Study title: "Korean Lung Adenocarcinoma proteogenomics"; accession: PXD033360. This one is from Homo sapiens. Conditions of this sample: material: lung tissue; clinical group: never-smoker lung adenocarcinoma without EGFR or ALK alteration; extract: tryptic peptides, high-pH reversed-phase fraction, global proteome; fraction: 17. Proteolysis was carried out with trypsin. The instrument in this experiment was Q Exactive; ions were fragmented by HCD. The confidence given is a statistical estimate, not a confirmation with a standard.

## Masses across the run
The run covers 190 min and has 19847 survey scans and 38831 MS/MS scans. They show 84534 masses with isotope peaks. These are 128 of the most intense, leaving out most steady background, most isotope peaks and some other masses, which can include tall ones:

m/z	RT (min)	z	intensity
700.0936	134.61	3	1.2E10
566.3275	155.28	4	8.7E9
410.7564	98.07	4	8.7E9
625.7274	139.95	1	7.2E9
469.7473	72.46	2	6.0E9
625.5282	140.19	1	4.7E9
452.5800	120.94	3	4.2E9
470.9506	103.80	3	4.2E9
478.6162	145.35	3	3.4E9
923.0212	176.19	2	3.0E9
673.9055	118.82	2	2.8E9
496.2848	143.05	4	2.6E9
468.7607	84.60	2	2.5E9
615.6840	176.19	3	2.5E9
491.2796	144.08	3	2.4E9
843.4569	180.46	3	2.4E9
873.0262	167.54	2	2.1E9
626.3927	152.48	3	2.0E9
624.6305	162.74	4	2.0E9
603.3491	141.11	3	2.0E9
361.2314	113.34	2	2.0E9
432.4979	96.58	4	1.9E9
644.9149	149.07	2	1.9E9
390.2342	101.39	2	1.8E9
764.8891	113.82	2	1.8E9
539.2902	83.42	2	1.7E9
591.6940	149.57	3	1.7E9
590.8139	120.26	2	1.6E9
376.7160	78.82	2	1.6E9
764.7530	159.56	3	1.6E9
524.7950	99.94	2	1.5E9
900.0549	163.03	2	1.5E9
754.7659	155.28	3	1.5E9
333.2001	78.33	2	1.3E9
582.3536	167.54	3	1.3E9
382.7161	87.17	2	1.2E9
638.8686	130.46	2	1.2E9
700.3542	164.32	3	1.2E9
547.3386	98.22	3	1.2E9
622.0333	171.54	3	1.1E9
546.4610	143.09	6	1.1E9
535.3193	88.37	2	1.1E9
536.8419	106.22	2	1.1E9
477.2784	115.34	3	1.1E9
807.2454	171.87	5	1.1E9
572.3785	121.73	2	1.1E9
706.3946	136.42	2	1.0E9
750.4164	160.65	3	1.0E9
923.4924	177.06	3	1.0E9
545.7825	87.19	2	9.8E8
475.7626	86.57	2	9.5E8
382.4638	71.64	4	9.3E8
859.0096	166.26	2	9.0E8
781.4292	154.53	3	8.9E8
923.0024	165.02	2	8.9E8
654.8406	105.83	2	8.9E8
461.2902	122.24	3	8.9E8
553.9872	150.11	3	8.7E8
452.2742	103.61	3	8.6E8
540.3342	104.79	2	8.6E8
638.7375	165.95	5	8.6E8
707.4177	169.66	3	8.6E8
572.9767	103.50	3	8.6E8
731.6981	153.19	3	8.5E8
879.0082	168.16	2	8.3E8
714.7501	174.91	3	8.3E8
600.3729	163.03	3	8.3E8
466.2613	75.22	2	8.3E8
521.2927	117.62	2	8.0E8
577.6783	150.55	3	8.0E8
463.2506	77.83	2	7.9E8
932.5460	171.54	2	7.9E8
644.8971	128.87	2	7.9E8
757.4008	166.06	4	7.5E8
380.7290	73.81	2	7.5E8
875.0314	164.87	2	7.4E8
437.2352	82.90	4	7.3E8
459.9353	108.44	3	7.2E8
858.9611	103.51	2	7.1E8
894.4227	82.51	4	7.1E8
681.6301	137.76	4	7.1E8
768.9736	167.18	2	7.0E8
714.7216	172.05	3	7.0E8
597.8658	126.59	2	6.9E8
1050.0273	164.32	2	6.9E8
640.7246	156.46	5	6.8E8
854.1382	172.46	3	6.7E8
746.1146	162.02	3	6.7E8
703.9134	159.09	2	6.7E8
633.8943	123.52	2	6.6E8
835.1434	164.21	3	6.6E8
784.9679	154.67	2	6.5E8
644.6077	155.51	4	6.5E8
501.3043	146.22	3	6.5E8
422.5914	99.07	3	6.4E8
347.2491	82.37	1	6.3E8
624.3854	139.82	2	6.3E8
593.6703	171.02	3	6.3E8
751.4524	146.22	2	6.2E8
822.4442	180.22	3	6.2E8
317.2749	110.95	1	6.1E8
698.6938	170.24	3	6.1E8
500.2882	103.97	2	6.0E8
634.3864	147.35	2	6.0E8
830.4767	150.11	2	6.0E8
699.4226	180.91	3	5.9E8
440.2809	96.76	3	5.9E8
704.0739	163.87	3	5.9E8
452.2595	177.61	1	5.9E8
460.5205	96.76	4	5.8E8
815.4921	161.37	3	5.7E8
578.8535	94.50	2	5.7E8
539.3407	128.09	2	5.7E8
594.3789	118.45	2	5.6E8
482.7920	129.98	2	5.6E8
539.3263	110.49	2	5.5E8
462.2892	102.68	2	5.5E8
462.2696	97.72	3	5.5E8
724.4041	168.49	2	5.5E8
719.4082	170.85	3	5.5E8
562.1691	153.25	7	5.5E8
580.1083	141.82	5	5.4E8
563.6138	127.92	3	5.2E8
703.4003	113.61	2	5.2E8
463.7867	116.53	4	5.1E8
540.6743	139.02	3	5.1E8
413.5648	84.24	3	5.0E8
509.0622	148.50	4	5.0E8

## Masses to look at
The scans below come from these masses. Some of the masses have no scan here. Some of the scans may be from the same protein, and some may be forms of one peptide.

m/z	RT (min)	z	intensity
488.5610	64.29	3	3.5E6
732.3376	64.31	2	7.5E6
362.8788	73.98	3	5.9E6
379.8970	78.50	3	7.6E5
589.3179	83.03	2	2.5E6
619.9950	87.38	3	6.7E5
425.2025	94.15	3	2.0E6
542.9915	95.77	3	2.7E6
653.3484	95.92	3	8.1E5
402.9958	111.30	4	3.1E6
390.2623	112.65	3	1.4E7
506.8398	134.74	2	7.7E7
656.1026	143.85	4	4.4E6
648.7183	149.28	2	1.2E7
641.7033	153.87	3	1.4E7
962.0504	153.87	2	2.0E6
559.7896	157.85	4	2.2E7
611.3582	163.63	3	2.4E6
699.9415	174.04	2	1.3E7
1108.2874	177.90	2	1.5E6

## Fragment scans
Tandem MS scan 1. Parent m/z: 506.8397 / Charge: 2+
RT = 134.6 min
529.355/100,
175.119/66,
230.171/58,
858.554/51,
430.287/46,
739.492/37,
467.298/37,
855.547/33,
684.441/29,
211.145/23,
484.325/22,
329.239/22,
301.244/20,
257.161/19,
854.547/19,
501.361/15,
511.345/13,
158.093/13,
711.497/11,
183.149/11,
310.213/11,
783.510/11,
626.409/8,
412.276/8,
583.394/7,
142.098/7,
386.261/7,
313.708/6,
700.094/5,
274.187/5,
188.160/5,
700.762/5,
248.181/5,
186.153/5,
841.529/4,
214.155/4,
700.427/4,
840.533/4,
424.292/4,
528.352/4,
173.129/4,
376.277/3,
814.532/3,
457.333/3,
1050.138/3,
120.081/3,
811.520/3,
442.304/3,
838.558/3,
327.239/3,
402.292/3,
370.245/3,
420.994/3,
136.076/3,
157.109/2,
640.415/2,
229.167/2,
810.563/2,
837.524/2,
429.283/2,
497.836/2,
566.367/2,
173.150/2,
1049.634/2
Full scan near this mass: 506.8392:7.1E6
Assignments: y1 +R = 175.12, y2 +V = 274.19, y4 +PL = 484.33, y5 +V = 583.39, y6 +T = 684.44, b1 +(tmt)-V = 329.24, b2 +T = 430.29, b3 +V = 529.36, b4 +P = 626.41, b5 +L = 739.49, b6 +V = 838.56, y1-H2O = 157.11, y1-NH3 = 158.09, y2-NH3 = 257.16, y3-NH3 = 370.25, y4-NH3 = 467.30, y5-NH3 = 566.37, b2-H2O = 412.28, b3-H2O = 511.35, a1 = 301.24, a2 = 402.29, a3 = 501.36, a5 = 711.50, a6 = 810.56, prec-H2O++ = 497.84, int(PL-CO) = 183.15, int(PL) = 211.15, int(VPL) = 310.21, whole tag = 230.17
Interpretation: (tmt)-VTVPLVR (confidence 99%)
Source protein: RNA-binding protein Raly (RALY, Q9UKM9)

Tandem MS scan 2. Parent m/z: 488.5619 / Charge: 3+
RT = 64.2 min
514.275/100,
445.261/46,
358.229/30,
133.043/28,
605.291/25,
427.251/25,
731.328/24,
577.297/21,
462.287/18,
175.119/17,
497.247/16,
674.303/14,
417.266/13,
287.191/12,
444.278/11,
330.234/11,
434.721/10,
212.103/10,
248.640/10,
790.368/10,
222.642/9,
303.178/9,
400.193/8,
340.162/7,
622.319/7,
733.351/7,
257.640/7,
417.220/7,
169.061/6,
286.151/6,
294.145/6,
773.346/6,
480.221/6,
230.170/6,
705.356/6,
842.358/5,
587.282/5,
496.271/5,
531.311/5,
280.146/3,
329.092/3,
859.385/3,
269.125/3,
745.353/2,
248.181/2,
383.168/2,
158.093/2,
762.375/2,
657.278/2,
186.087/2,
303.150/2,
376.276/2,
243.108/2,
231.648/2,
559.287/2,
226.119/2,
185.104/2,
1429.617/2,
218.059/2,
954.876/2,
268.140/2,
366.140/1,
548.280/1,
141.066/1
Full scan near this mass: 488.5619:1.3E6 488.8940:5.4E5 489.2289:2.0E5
Assignments: y1 +R = 175.12, y2 +Q = 303.18, y3 +N = 417.22, y4 +P = 514.28, y4++ = 257.64, y5 +C(cam) = 674.30, y6 +G = 731.33, y7 +Q = 859.39, b1 +(tmt)-G = 287.19, b2 +A = 358.23, b3 +S = 445.26, b4 +C(cam) = 605.29, b5 +Q = 733.35, b6 +G = 790.37, y1-NH3 = 158.09, y2-NH3 = 286.15, y3-NH3 = 400.19, y4-NH3 = 497.25, y5-NH3 = 657.28, y7-NH3 = 842.36, b3-H2O = 427.25, b4-H2O = 587.28, b6-NH3 = 773.35, a2 = 330.23, a3 = 417.27, a4 = 577.30, a5 = 705.36, a6 = 762.38, int(QG) = 186.09, int(PN) = 212.10, int(GC(cam)) = 218.06, int(NQ) = 243.11, int(PNQ) = 340.16, immonium C(cam) = 133.04, whole tag = 230.17
Interpretation: (tmt)-GASC(cam)QGC(cam)PNQR (confidence 99%)
Source protein: Cytosolic Fe-S cluster assembly factor NUBP1 (NUBP1, P53384)

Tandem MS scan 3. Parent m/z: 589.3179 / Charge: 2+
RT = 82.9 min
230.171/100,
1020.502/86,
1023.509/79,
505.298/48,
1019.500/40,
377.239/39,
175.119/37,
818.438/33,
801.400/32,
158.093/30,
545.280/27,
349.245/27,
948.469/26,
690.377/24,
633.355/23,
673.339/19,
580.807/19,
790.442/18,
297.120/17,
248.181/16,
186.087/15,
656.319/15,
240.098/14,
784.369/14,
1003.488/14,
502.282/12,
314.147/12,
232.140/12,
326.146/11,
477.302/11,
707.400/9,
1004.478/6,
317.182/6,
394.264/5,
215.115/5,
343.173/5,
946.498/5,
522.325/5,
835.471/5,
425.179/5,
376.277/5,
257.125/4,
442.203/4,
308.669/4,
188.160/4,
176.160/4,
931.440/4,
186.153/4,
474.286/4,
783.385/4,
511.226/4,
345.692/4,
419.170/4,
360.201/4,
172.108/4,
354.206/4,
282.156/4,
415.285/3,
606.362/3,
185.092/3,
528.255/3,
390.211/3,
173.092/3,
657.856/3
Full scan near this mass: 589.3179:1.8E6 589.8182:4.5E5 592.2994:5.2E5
Assignments: y1 +R = 175.12, y2 +G = 232.14, y3 +Q = 360.20, y5 +GQ = 545.28, y6 +Q = 673.34, y7 +Q = 801.40, b1 +(tmt)-F = 377.24, b2 +Q = 505.30, b3 +Q = 633.36, b4 +G = 690.38, b5 +Q = 818.44, b6 +Q = 946.50, y1-NH3 = 158.09, y2-NH3 = 215.12, y3-NH3 = 343.17, y5-NH3 = 528.26, y6-NH3 = 656.32, y7-NH3 = 784.37, a1 = 349.25, a2 = 477.30, a5 = 790.44, prec-NH3++ = 580.81, int(QG) = 186.09, int(QQ) = 257.13, int(QQG) = 314.15, int(QQGQ) = 442.20, whole tag = 230.17
Interpretation: (tmt)-FQQGQQGR (confidence 99%)
Source protein: ATP-dependent RNA helicase DDX54 (DDX54, Q8TDD1)

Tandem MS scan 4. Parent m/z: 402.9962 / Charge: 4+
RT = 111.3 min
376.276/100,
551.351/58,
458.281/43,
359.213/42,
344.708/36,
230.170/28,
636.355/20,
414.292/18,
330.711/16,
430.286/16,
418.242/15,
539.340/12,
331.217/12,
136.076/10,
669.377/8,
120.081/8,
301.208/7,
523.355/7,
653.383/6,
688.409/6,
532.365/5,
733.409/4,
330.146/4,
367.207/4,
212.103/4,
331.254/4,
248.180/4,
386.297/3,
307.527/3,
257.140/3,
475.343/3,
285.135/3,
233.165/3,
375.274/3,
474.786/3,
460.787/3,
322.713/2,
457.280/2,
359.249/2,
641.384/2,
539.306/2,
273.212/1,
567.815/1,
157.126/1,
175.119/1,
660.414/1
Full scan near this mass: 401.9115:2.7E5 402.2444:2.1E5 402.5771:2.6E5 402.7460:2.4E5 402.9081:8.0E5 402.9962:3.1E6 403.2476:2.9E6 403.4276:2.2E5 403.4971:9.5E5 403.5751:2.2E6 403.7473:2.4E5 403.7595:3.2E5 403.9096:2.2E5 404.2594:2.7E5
Assignments: y1 +K(tmt) = 376.28, y2 +V = 475.34, y3 +G = 532.37, b1 +(tmt)-A = 301.21, b2 +I = 414.29, b3 +H = 551.35, b4 +H = 688.41, b4++ = 344.71, b5++ +F = 418.24, b6++ +I = 474.79, b7++ +E = 539.31, b8++ +G = 567.82, y1-NH3 = 359.25, a1 = 273.21, a2 = 386.30, a3 = 523.36, a4 = 660.41, int(HF-CO) = 257.14, int(HF) = 285.14, immonium F = 120.08, whole tag = 230.17
Interpretation: (tmt)-AIHHFIEGVK(tmt) (confidence 99%)
Source protein: Interferon-induced protein with tetratricopeptide repeats 2 (IFIT2, P09913)

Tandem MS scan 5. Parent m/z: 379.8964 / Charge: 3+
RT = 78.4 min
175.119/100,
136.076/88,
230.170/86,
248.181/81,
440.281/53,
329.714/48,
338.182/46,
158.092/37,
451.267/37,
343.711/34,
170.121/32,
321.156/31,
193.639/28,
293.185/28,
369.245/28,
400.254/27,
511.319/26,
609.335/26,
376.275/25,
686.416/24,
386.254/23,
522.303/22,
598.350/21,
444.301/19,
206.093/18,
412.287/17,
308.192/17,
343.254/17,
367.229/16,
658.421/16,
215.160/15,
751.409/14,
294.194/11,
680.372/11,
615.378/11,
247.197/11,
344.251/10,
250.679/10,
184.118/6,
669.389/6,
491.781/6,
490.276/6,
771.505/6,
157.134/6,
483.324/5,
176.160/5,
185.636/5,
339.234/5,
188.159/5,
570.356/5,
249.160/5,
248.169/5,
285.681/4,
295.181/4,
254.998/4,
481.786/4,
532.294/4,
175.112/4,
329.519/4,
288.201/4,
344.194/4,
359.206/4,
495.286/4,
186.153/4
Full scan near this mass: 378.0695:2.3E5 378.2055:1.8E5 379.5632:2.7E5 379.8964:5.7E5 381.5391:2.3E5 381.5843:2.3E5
Assignments: y1 +R = 175.12, y2 +Y = 338.18, y3 +I = 451.27, y4 +A = 522.30, y5 +S = 609.34, y6 +A = 680.37, y7 +A = 751.41, b1++ +(tmt)-R = 193.64, b4 +AAS = 615.38, b4++ = 308.19, b5 +A = 686.42, b5++ = 343.71, b6++ +I = 400.25, b7++ +Y = 481.79, y1-NH3 = 158.09, y2-NH3 = 321.16, b2-NH3 = 440.28, b3-NH3 = 511.32, b4-NH3 = 598.35, b5-NH3 = 669.39, a5 = 658.42, immonium Y = 136.08, whole tag = 230.17
Interpretation: (tmt)-RAASAIYR via the M+1 peak (confidence 99%)
Source protein: a variant or close relative of RNA-binding protein Raly (RALY, Q9UKM9)

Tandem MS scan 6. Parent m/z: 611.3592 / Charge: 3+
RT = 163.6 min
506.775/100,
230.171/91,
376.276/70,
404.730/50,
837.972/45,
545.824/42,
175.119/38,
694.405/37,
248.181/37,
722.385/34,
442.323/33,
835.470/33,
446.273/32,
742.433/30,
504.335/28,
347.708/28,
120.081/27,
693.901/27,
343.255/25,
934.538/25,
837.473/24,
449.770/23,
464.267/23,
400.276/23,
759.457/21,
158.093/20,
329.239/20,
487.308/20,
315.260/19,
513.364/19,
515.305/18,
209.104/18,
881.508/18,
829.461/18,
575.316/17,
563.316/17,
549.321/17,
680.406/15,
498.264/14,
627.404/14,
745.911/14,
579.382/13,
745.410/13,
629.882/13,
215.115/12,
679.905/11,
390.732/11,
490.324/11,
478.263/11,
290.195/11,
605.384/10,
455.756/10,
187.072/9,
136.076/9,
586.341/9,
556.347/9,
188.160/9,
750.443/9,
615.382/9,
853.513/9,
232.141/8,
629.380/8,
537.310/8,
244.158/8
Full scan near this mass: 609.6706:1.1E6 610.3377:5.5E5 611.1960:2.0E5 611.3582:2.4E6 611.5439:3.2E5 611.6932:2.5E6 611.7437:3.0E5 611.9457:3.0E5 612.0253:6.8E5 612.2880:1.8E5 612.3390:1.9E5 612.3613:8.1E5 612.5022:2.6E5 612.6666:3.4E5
Assignments: y1 +R = 175.12, y2 +G = 232.14, y4 +LT = 446.27, y5 +E = 575.32, y6 +F = 722.39, y7 +L = 835.47, y8 +V = 934.54, y9++ +R = 545.82, y13++ = 745.41, b1 +(tmt)-L = 343.26, b2 +G = 400.28, b3 +L = 513.36, b4 +N = 627.40, b5 +D = 742.43, b6++ +R = 449.77, b9++ +VLF = 629.38, b10++ +E = 693.90, b11++ +L = 750.44, y1-NH3 = 158.09, y2-NH3 = 215.12, y9-NH3++ = 537.31, b6-NH3 = 881.51, a1 = 315.26, immonium F = 120.08, whole tag = 230.17, b9++ 13C = 629.88, b10++ 13C = 694.41, y13++ 13C = 745.91
Interpretation: (tmt)-LGLNDRVLFELTGR (confidence 99%)
Source protein: AP-1 complex subunit mu-2 (AP1M2, Q9Y6Q5)

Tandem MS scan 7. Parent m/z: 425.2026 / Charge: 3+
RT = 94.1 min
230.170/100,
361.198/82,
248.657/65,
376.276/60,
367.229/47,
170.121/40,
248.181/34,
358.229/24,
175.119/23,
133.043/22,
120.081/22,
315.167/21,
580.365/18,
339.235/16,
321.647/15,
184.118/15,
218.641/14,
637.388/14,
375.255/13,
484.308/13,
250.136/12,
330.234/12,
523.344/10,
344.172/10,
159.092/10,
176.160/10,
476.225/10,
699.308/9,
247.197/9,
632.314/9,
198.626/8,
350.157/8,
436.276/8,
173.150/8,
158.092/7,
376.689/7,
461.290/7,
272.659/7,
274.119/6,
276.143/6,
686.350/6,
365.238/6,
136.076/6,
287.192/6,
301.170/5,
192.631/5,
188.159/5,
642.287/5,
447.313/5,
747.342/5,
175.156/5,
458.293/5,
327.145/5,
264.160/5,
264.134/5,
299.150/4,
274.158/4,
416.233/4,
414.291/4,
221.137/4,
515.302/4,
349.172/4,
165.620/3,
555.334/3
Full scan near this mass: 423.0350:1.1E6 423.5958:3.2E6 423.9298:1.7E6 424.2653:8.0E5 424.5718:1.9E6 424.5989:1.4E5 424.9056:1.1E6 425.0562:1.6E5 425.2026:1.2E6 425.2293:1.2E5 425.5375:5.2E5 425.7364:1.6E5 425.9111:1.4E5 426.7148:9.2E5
Assignments: y1 +R = 175.12, y2 +W = 361.20, y3 +D = 476.23, y5 +GV = 632.31, y6 +N(deam) = 747.34, b1 +(tmt)-H = 367.23, b1++ = 184.12, b2++ +C(cam) = 264.13, b3 +N(deam) = 642.29, b3++ = 321.65, b4 +G = 699.31, b4++ = 350.16, y1-NH3 = 158.09, y2-NH3 = 344.17, a1 = 339.24, immonium C(cam) = 133.04, immonium W = 159.09, whole tag = 230.17
Interpretation: (tmt)-HC(cam)N(deam)GVDWR (confidence 99%)
Source protein: Eukaryotic translation initiation factor 3 subunit D (EIF3D, O15371)

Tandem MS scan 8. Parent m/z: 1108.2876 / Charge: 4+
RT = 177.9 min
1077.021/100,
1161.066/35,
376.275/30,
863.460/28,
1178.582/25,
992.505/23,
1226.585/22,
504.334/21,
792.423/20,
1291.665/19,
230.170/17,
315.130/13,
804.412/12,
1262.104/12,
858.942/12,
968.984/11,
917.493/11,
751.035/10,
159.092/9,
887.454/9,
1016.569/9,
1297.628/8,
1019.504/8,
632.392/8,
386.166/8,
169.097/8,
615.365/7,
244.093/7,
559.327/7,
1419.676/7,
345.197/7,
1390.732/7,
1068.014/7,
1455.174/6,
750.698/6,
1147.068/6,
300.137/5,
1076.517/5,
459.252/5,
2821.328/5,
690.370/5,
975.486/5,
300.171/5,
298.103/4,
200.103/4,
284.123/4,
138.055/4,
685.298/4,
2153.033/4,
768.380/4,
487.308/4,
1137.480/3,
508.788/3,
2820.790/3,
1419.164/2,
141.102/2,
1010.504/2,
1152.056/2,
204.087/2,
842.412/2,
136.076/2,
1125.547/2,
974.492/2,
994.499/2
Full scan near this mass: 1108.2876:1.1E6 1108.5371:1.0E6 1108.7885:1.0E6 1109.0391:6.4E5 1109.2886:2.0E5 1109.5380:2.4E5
Assignments: y1 +K(tmt) = 376.28, y2 +Q = 504.33, y3 +Q = 632.39, y4 +C(cam) = 792.42, y5 +A = 863.46, y6 +E = 992.51, y7 +W = 1178.58, y8 +L = 1291.67, y9 +V = 1390.73, b1 +(tmt)-D = 345.20, b3 +TL = 559.33, b4 +M = 690.37, b5 +N = 804.41, b6 +L = 917.49, b7 +V = 1016.57, b13++ = 858.94, b14++ +G = 887.45, b15++ +Y = 968.98, b16++ +T = 1019.50, b17 +D = 2153.03, b17++ = 1077.02, b18++ +P = 1125.55, b19++ +A = 1161.07, b20++ +M = 1226.59, b21++ +A = 1262.10, b22++ +A = 1297.63, b24++ +QD = 1419.16, y2-NH3 = 487.31, y3-NH3 = 615.37, y6-H2O = 974.49, b16-H2O++ = 1010.50, b17-H2O++ = 1068.01, b19-H2O++ = 1152.06, int(PA-CO) = 141.10, int(PA) = 169.10, int(AQ) = 200.10, int(QD) = 244.09, int(DPA) = 284.12, int(PAM) = 300.14, int(LW) = 300.17, int(AQD) = 315.13, int(AAQD) = 386.17, immonium Y = 136.08, immonium W = 159.09, whole tag = 230.17, b24++ 13C = 1419.68
Interpretation: (tmt)-DTLMNLVQGTREEGYTDPAMAAQDAMVLWEAC(cam)QQK(tmt) via the M+1 peak (confidence 90%); else (tmt)-DTLMNLVQGTREEGYTDPAMAAQ(deam)DAMVLWEAC(cam)QQK(tmt) (confidence 5%)
Source protein: Annexin A10 (ANXA10, Q9UJ72)

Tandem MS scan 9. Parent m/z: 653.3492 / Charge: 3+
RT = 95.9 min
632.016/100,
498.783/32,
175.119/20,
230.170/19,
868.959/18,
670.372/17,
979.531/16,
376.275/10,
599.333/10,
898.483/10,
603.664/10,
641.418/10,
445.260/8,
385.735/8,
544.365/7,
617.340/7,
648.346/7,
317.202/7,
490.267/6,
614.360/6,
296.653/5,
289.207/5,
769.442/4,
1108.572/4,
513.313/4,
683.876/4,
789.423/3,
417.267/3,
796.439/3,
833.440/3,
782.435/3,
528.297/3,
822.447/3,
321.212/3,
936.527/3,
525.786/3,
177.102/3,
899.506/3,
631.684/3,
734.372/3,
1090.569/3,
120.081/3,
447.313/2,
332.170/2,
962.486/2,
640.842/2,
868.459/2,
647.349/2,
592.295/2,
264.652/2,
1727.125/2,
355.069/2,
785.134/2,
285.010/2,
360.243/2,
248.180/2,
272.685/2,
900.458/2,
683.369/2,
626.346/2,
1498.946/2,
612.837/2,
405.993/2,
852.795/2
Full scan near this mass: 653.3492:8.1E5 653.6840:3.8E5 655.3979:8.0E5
Assignments: y1 +R = 175.12, y4 +PLQ = 513.31, y5 +T = 614.36, y6++ +R = 385.74, y7 +E = 899.51, y8++ +P = 498.78, y10++ +VE = 612.84, y12++ +AA = 683.88, b1 +(tmt)-S = 317.20, b2 +Q = 445.26, b3 +M(ox) = 592.30, b5 +AA = 734.37, b6 +V = 833.44, b7 +E = 962.49, y8-NH3 = 979.53, y8-NH3++ = 490.27, y9-NH3 = 1108.57, b3-CH4SO = 528.30, b4-CH4SO = 599.33, b5-CH4SO = 670.37, b6-CH4SO = 769.44, b7-CH4SO = 898.48, a1 = 289.21, a2 = 417.27, prec-CH4SO+++ = 632.02, prec-H2O+++ = 647.35, whole tag = 230.17
Interpretation: (tmt)-SQM(ox)AAVEPERTPLQR (confidence 99%)
Source protein: Sarcoplasmic/endoplasmic reticulum calcium ATPase 3 (ATP2A3, Q93084)

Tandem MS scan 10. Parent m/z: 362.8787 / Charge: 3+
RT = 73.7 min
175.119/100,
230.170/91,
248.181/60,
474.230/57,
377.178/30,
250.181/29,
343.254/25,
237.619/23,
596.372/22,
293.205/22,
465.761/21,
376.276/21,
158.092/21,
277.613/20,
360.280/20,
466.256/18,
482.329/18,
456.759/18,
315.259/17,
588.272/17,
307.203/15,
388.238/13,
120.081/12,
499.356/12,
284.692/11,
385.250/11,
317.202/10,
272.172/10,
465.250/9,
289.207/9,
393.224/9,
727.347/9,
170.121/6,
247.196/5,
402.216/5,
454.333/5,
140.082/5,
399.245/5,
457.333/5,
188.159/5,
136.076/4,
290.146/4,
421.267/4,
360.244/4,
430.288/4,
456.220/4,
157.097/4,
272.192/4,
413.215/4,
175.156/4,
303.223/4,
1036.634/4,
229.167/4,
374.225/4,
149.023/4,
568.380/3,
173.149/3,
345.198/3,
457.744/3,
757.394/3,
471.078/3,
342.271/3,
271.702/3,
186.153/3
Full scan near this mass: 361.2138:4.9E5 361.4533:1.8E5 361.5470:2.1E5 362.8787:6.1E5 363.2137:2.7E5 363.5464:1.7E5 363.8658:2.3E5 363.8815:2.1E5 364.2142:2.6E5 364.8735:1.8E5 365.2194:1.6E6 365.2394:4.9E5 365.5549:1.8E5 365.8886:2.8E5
Assignments: y1 +R = 175.12, y2 +D = 290.15, y3 +S = 377.18, y4 +P = 474.23, y4++ = 237.62, y5 +N = 588.27, b1 +(tmt)-L = 343.25, b2 +R = 499.36, b2++ = 250.18, b3++ +N = 307.20, b5++ +PS = 399.25, b6++ +D = 456.76, y1-NH3 = 158.09, y4-H2O = 456.22, y6-NH3 = 727.35, b2-NH3 = 482.33, b3-NH3 = 596.37, a1 = 315.26, whole tag = 230.17
Interpretation: (tmt)-LRNPSDR (confidence 99%)
Source protein: Vesicle-associated membrane protein-associated protein A (VAPA, Q9P0L0)

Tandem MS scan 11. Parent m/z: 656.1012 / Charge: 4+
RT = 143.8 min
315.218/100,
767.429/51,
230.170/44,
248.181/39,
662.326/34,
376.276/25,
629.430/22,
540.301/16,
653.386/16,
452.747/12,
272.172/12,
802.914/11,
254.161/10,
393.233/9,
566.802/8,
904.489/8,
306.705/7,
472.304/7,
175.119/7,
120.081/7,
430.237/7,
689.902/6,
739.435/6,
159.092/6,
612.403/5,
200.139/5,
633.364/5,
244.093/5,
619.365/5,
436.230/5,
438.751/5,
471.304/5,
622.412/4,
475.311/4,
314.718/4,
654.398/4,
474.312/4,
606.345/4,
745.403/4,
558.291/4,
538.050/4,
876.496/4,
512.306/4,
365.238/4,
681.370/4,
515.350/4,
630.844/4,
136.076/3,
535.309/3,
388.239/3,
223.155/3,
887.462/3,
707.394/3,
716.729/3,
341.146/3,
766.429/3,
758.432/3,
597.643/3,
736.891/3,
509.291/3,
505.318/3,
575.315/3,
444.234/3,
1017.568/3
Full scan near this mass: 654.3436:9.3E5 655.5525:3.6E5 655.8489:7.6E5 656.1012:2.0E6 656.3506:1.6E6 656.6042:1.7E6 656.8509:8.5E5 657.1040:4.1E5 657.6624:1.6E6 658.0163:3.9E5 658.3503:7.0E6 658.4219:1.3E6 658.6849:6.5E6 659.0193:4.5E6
Assignments: y1 +K(tmt) = 376.28, y3 +PR = 629.43, y3++ = 315.22, y10++ = 745.40, y11++ +D = 802.91, b1 +(tmt)-Y = 393.23, b2 +F = 540.30, b3 +L = 653.39, b4 +N = 767.43, b5 +H = 904.49, b5++ = 452.75, b6 +I = 1017.57, b6++ = 509.29, b7++ +D = 566.80, y2-NH3 = 515.35, y3-NH3 = 612.40, y3-NH3++ = 306.71, y10-NH3++ = 736.89, b5-NH3 = 887.46, b5-NH3++ = 444.23, b7-NH3++ = 558.29, a1 = 365.24, a2 = 512.31, a4 = 739.44, a5 = 876.50, int(DQ) = 244.09, int(PR) = 254.16, int(QDP) = 341.15, immonium F = 120.08, immonium Y = 136.08, immonium W = 159.09, whole tag = 230.17
Interpretation: (tmt)-YFLNHIDQTTTWQDPRK(tmt) (confidence 99%)
Source protein: Transcriptional coactivator YAP1 (YAP1, P46937)

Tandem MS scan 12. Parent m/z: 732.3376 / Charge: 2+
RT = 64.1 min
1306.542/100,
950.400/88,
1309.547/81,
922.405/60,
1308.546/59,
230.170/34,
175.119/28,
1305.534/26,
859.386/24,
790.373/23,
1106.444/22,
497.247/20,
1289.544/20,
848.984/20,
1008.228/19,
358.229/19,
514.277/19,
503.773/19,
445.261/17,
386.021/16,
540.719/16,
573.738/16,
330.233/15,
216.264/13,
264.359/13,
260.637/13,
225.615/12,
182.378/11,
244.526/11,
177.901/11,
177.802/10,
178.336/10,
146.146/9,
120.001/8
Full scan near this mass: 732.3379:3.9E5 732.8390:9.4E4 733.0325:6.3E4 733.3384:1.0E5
Same neutral mass as scan 2, at another charge and at about the same time. The peaks in common include scan 2's b2, b3, b6, y1, y4 and y7.
Assignments: y1 +R = 175.12, y4 +PNQ = 514.28, y7 +QGC(cam) = 859.39, y9 +SC(cam) = 1106.44, b2 +(tmt)-GA = 358.23, b3 +S = 445.26, b6 +C(cam)QG = 790.37, b7 +C(cam) = 950.40, b10 +PNQ = 1289.54, y4-NH3 = 497.25, a2 = 330.23, a7 = 922.41, whole tag = 230.17
Interpretation: (tmt)-GASC(cam)QGC(cam)PNQR (confidence 99%)
Source protein: Cytosolic Fe-S cluster assembly factor NUBP1 (NUBP1, P53384)

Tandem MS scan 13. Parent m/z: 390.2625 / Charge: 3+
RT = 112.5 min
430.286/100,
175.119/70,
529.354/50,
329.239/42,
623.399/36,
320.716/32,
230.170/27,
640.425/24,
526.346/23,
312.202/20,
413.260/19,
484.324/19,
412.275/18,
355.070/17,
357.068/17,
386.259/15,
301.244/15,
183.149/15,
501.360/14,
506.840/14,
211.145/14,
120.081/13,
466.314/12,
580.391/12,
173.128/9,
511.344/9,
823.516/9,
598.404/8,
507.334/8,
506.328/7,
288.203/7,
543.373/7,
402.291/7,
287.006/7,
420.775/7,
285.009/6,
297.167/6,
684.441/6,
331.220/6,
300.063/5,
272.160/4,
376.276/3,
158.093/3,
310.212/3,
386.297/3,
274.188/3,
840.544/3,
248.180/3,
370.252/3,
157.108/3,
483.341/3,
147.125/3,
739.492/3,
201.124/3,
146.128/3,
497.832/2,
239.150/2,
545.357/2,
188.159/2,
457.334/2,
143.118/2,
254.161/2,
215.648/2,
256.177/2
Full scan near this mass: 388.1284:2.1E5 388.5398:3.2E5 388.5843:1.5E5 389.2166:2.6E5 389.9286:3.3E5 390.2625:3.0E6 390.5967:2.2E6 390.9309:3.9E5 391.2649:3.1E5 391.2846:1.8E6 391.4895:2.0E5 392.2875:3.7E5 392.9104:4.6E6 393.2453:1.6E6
Compared with scan 1, this peptide measures about 156.10 Da heavier. Recurring here: scan 1's b1, b2, b3, b5 and y1. Moved by the same mass: scan 1's y4 to 640.43 (y5 here), y6 to 840.54 (y7 here).
Assignments: y1 +R = 175.12, y2 +R = 331.22, y3++ +V = 215.65, y4 +L = 543.37, y5 +P = 640.43, y5++ = 320.72, y6++ +V = 370.25, y7 +T = 840.54, y7++ = 420.78, b1 +(tmt)-V = 329.24, b2 +T = 430.29, b3 +V = 529.35, b5 +PL = 739.49, b7++ +VR = 497.83, y1-H2O = 157.11, y1-NH3 = 158.09, y3-NH3 = 413.26, y4-NH3 = 526.35, y5-NH3 = 623.40, y5-NH3++ = 312.20, y7-NH3 = 823.52, b2-H2O = 412.28, b3-H2O = 511.34, a1 = 301.24, a2 = 402.29, a3 = 501.36, int(TV-CO) = 173.13, int(PL-CO) = 183.15, int(TV) = 201.12, int(PL) = 211.15, int(VR) = 256.18, int(VPL) = 310.21, int(PLVR) = 466.31, whole tag = 230.17
Interpretation: (tmt)-VTVPLVRR (confidence 99%)
Source protein: RNA-binding protein Raly (RALY, Q9UKM9)

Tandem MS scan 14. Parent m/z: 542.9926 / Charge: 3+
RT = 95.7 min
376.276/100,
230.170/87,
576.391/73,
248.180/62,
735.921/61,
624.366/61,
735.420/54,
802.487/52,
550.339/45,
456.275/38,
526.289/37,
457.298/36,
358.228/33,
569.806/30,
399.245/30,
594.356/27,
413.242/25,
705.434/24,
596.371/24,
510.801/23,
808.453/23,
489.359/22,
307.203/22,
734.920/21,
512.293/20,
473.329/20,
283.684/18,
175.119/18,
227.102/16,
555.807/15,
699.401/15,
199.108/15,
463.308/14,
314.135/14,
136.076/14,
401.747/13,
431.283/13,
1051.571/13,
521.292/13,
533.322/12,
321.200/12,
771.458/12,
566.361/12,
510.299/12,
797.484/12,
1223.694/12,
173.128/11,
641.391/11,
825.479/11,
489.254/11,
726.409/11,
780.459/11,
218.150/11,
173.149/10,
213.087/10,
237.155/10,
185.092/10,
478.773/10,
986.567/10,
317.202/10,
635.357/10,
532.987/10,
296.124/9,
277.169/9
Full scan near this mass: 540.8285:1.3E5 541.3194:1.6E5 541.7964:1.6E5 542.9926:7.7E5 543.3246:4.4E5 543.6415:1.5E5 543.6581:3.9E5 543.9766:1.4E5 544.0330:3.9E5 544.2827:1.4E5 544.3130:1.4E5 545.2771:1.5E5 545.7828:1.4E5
Assignments: y1 +K(tmt) = 376.28, y2 +I = 489.36, y3 +S = 576.39, y4 +E = 705.43, y5 +P = 802.49, y5++ = 401.75, y7 +PS = 986.57, b1 +(tmt)-S = 317.20, b2++ +R = 237.16, b4 +PA = 641.39, b4++ = 321.20, b6 +PS = 825.48, b6++ = 413.24, b8 +PE = 1051.57, b8++ = 526.29, b9++ +S = 569.81, b2-NH3 = 456.28, b3-NH3++ = 277.17, b4-NH3 = 624.37, b6-NH3 = 808.45, a6 = 797.48, int(SPE-H2O) = 296.12, int(SPE) = 314.14, whole tag = 230.17
Interpretation: (tmt)-SRPAPSPESIK(tmt) (confidence 99%)
Source protein: ATP-dependent RNA helicase DDX54 (DDX54, Q8TDD1)

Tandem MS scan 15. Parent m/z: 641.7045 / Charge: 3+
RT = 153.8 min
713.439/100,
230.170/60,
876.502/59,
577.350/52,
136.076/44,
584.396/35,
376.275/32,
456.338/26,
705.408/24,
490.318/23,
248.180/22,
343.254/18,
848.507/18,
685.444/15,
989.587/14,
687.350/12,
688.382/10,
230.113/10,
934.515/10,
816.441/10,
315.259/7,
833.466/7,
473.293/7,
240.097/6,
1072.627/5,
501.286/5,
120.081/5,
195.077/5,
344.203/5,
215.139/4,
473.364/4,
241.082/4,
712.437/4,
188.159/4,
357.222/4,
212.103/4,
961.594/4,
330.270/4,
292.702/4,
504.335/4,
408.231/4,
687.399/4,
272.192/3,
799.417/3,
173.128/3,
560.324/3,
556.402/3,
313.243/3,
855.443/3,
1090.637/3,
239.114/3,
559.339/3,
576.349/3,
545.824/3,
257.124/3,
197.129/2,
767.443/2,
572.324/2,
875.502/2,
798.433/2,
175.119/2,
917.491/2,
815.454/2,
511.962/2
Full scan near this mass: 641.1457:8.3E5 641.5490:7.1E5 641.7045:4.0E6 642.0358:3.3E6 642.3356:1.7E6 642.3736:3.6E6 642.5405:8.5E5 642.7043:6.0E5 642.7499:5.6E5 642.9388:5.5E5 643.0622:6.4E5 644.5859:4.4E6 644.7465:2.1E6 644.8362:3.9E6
Assignments: y1 +K(tmt) = 376.28, y2 +N = 490.32, y3 +S = 577.35, y4 +Q = 705.41, y5 +Q = 833.47, y6 +T = 934.52, b1 +(tmt)-I = 343.25, b2 +L = 456.34, b3 +Q = 584.40, b4 +E = 713.44, b5 +Y = 876.50, b6 +I = 989.59, b7 +T = 1090.64, y2-NH3 = 473.29, y3-H2O = 559.34, y3-NH3 = 560.32, y4-H2O = 687.40, y4-NH3 = 688.38, y4-H2O++ = 344.20, y5-H2O = 815.45, y5-NH3 = 816.44, y5-H2O++ = 408.23, y6-NH3 = 917.49, b7-H2O = 1072.63, a1 = 315.26, a3 = 556.40, a4 = 685.44, a5 = 848.51, a6 = 961.59, int(IT-H2O) = 197.13, int(TQ-H2O) = 212.10, int(IT) = 215.14, int(TQ) = 230.11, int(QQ) = 257.12, immonium Y = 136.08, whole tag = 230.17
Interpretation: (tmt)-ILQEYITQQSNK(tmt) (confidence 99%)
Source protein: AP-1 complex subunit mu-2 (AP1M2, Q9Y6Q5)

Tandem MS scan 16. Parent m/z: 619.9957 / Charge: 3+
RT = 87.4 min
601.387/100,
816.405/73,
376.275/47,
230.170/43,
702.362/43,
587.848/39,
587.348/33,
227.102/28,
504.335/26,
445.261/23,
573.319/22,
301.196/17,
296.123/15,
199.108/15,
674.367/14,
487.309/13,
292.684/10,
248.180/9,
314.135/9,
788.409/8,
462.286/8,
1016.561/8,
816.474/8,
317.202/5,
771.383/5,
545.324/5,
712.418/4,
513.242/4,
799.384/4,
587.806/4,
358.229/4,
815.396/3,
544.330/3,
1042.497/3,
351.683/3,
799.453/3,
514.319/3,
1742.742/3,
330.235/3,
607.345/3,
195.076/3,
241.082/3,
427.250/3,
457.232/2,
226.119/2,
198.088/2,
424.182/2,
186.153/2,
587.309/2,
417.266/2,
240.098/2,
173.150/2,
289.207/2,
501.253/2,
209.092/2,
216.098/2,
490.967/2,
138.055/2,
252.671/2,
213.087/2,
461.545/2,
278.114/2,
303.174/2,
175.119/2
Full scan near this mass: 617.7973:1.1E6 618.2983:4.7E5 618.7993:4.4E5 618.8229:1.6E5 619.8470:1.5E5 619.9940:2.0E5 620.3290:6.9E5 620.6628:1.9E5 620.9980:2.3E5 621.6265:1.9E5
Assignments: y1 +K(tmt) = 376.28, y2 +Q = 504.34, y2++ = 252.67, y3 +P = 601.39, y3++ = 301.20, y5 +SQ = 816.47, b1 +(tmt)-S = 317.20, b2 +Q = 445.26, b3 +Q = 573.32, b4 +E = 702.36, b5 +N = 816.41, b7 +PE = 1042.50, y2-NH3 = 487.31, y3-NH3++ = 292.68, y4-NH3 = 712.42, y5-NH3 = 799.45, b2-H2O = 427.25, b5-NH3 = 799.38, a1 = 289.21, a2 = 417.27, a3 = 545.32, a4 = 674.37, a5 = 788.41, int(SQ-H2O) = 198.09, int(PE-CO) = 199.11, int(PE-H2O) = 209.09, int(SQ) = 216.10, int(QP) = 226.12, int(PE) = 227.10, int(PES-H2O) = 296.12, int(PES) = 314.14, whole tag = 230.17
Interpretation: (tmt)-SQQENPESQPQK(tmt) (confidence 99%)
Source protein: ATP-dependent DNA helicase Q5 (RECQL5, O94762)

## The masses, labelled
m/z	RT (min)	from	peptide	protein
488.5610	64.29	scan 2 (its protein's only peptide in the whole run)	(tmt)-GASC(cam)QGC(cam)PNQR	NUBP1 (rests on one peptide)
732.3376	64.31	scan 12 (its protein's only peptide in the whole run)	(tmt)-GASC(cam)QGC(cam)PNQR	NUBP1 (rests on one peptide)
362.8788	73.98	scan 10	(tmt)-LRNPSDR	VAPA
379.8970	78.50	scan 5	(tmt)-RAASAIYR via the M+1 peak	a variant or close relative of RALY
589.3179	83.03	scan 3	(tmt)-FQQGQQGR	DDX54
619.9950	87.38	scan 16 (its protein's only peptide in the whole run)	(tmt)-SQQENPESQPQK(tmt)	RECQL5 (rests on one peptide)
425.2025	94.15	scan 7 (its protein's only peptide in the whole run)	(tmt)-HC(cam)N(deam)GVDWR	EIF3D (rests on one peptide)
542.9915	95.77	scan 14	(tmt)-SRPAPSPESIK(tmt)	DDX54
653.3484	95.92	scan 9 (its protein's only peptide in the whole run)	(tmt)-SQM(ox)AAVEPERTPLQR	ATP2A3 (rests on one peptide)
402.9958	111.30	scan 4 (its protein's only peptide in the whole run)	(tmt)-AIHHFIEGVK(tmt)	IFIT2 (rests on one peptide)
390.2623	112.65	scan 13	(tmt)-VTVPLVRR	RALY
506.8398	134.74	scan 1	(tmt)-VTVPLVR	RALY
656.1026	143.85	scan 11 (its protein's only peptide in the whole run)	(tmt)-YFLNHIDQTTTWQDPRK(tmt)	YAP1 (rests on one peptide)
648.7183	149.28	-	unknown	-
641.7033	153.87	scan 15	(tmt)-ILQEYITQQSNK(tmt)	AP1M2
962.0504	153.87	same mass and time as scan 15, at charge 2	(tmt)-ILQEYITQQSNK(tmt)	AP1M2
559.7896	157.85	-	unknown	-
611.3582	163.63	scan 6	(tmt)-LGLNDRVLFELTGR	AP1M2
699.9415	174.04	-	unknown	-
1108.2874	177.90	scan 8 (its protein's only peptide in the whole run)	(tmt)-DTLMNLVQGTREEGYTDPAMAAQDAMVLWEAC(cam)QQK(tmt) via the M+1 peak	ANXA10 (rests on one peptide)

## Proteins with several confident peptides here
- Scans 1, 5 and 13: 3 peptides of RNA-binding protein Raly (RALY, Q9UKM9) or of its close relatives.
- Scans 3 and 14: 2 peptides of ATP-dependent RNA helicase DDX54 (DDX54, Q8TDD1). These scans cover residues 522-532 and 604-611 of its 881 residues.
- Scans 6 and 15: 2 peptides of AP-1 complex subunit mu-2 (AP1M2, Q9Y6Q5). These scans cover residues 130-141 and 212-225 of its 423 residues.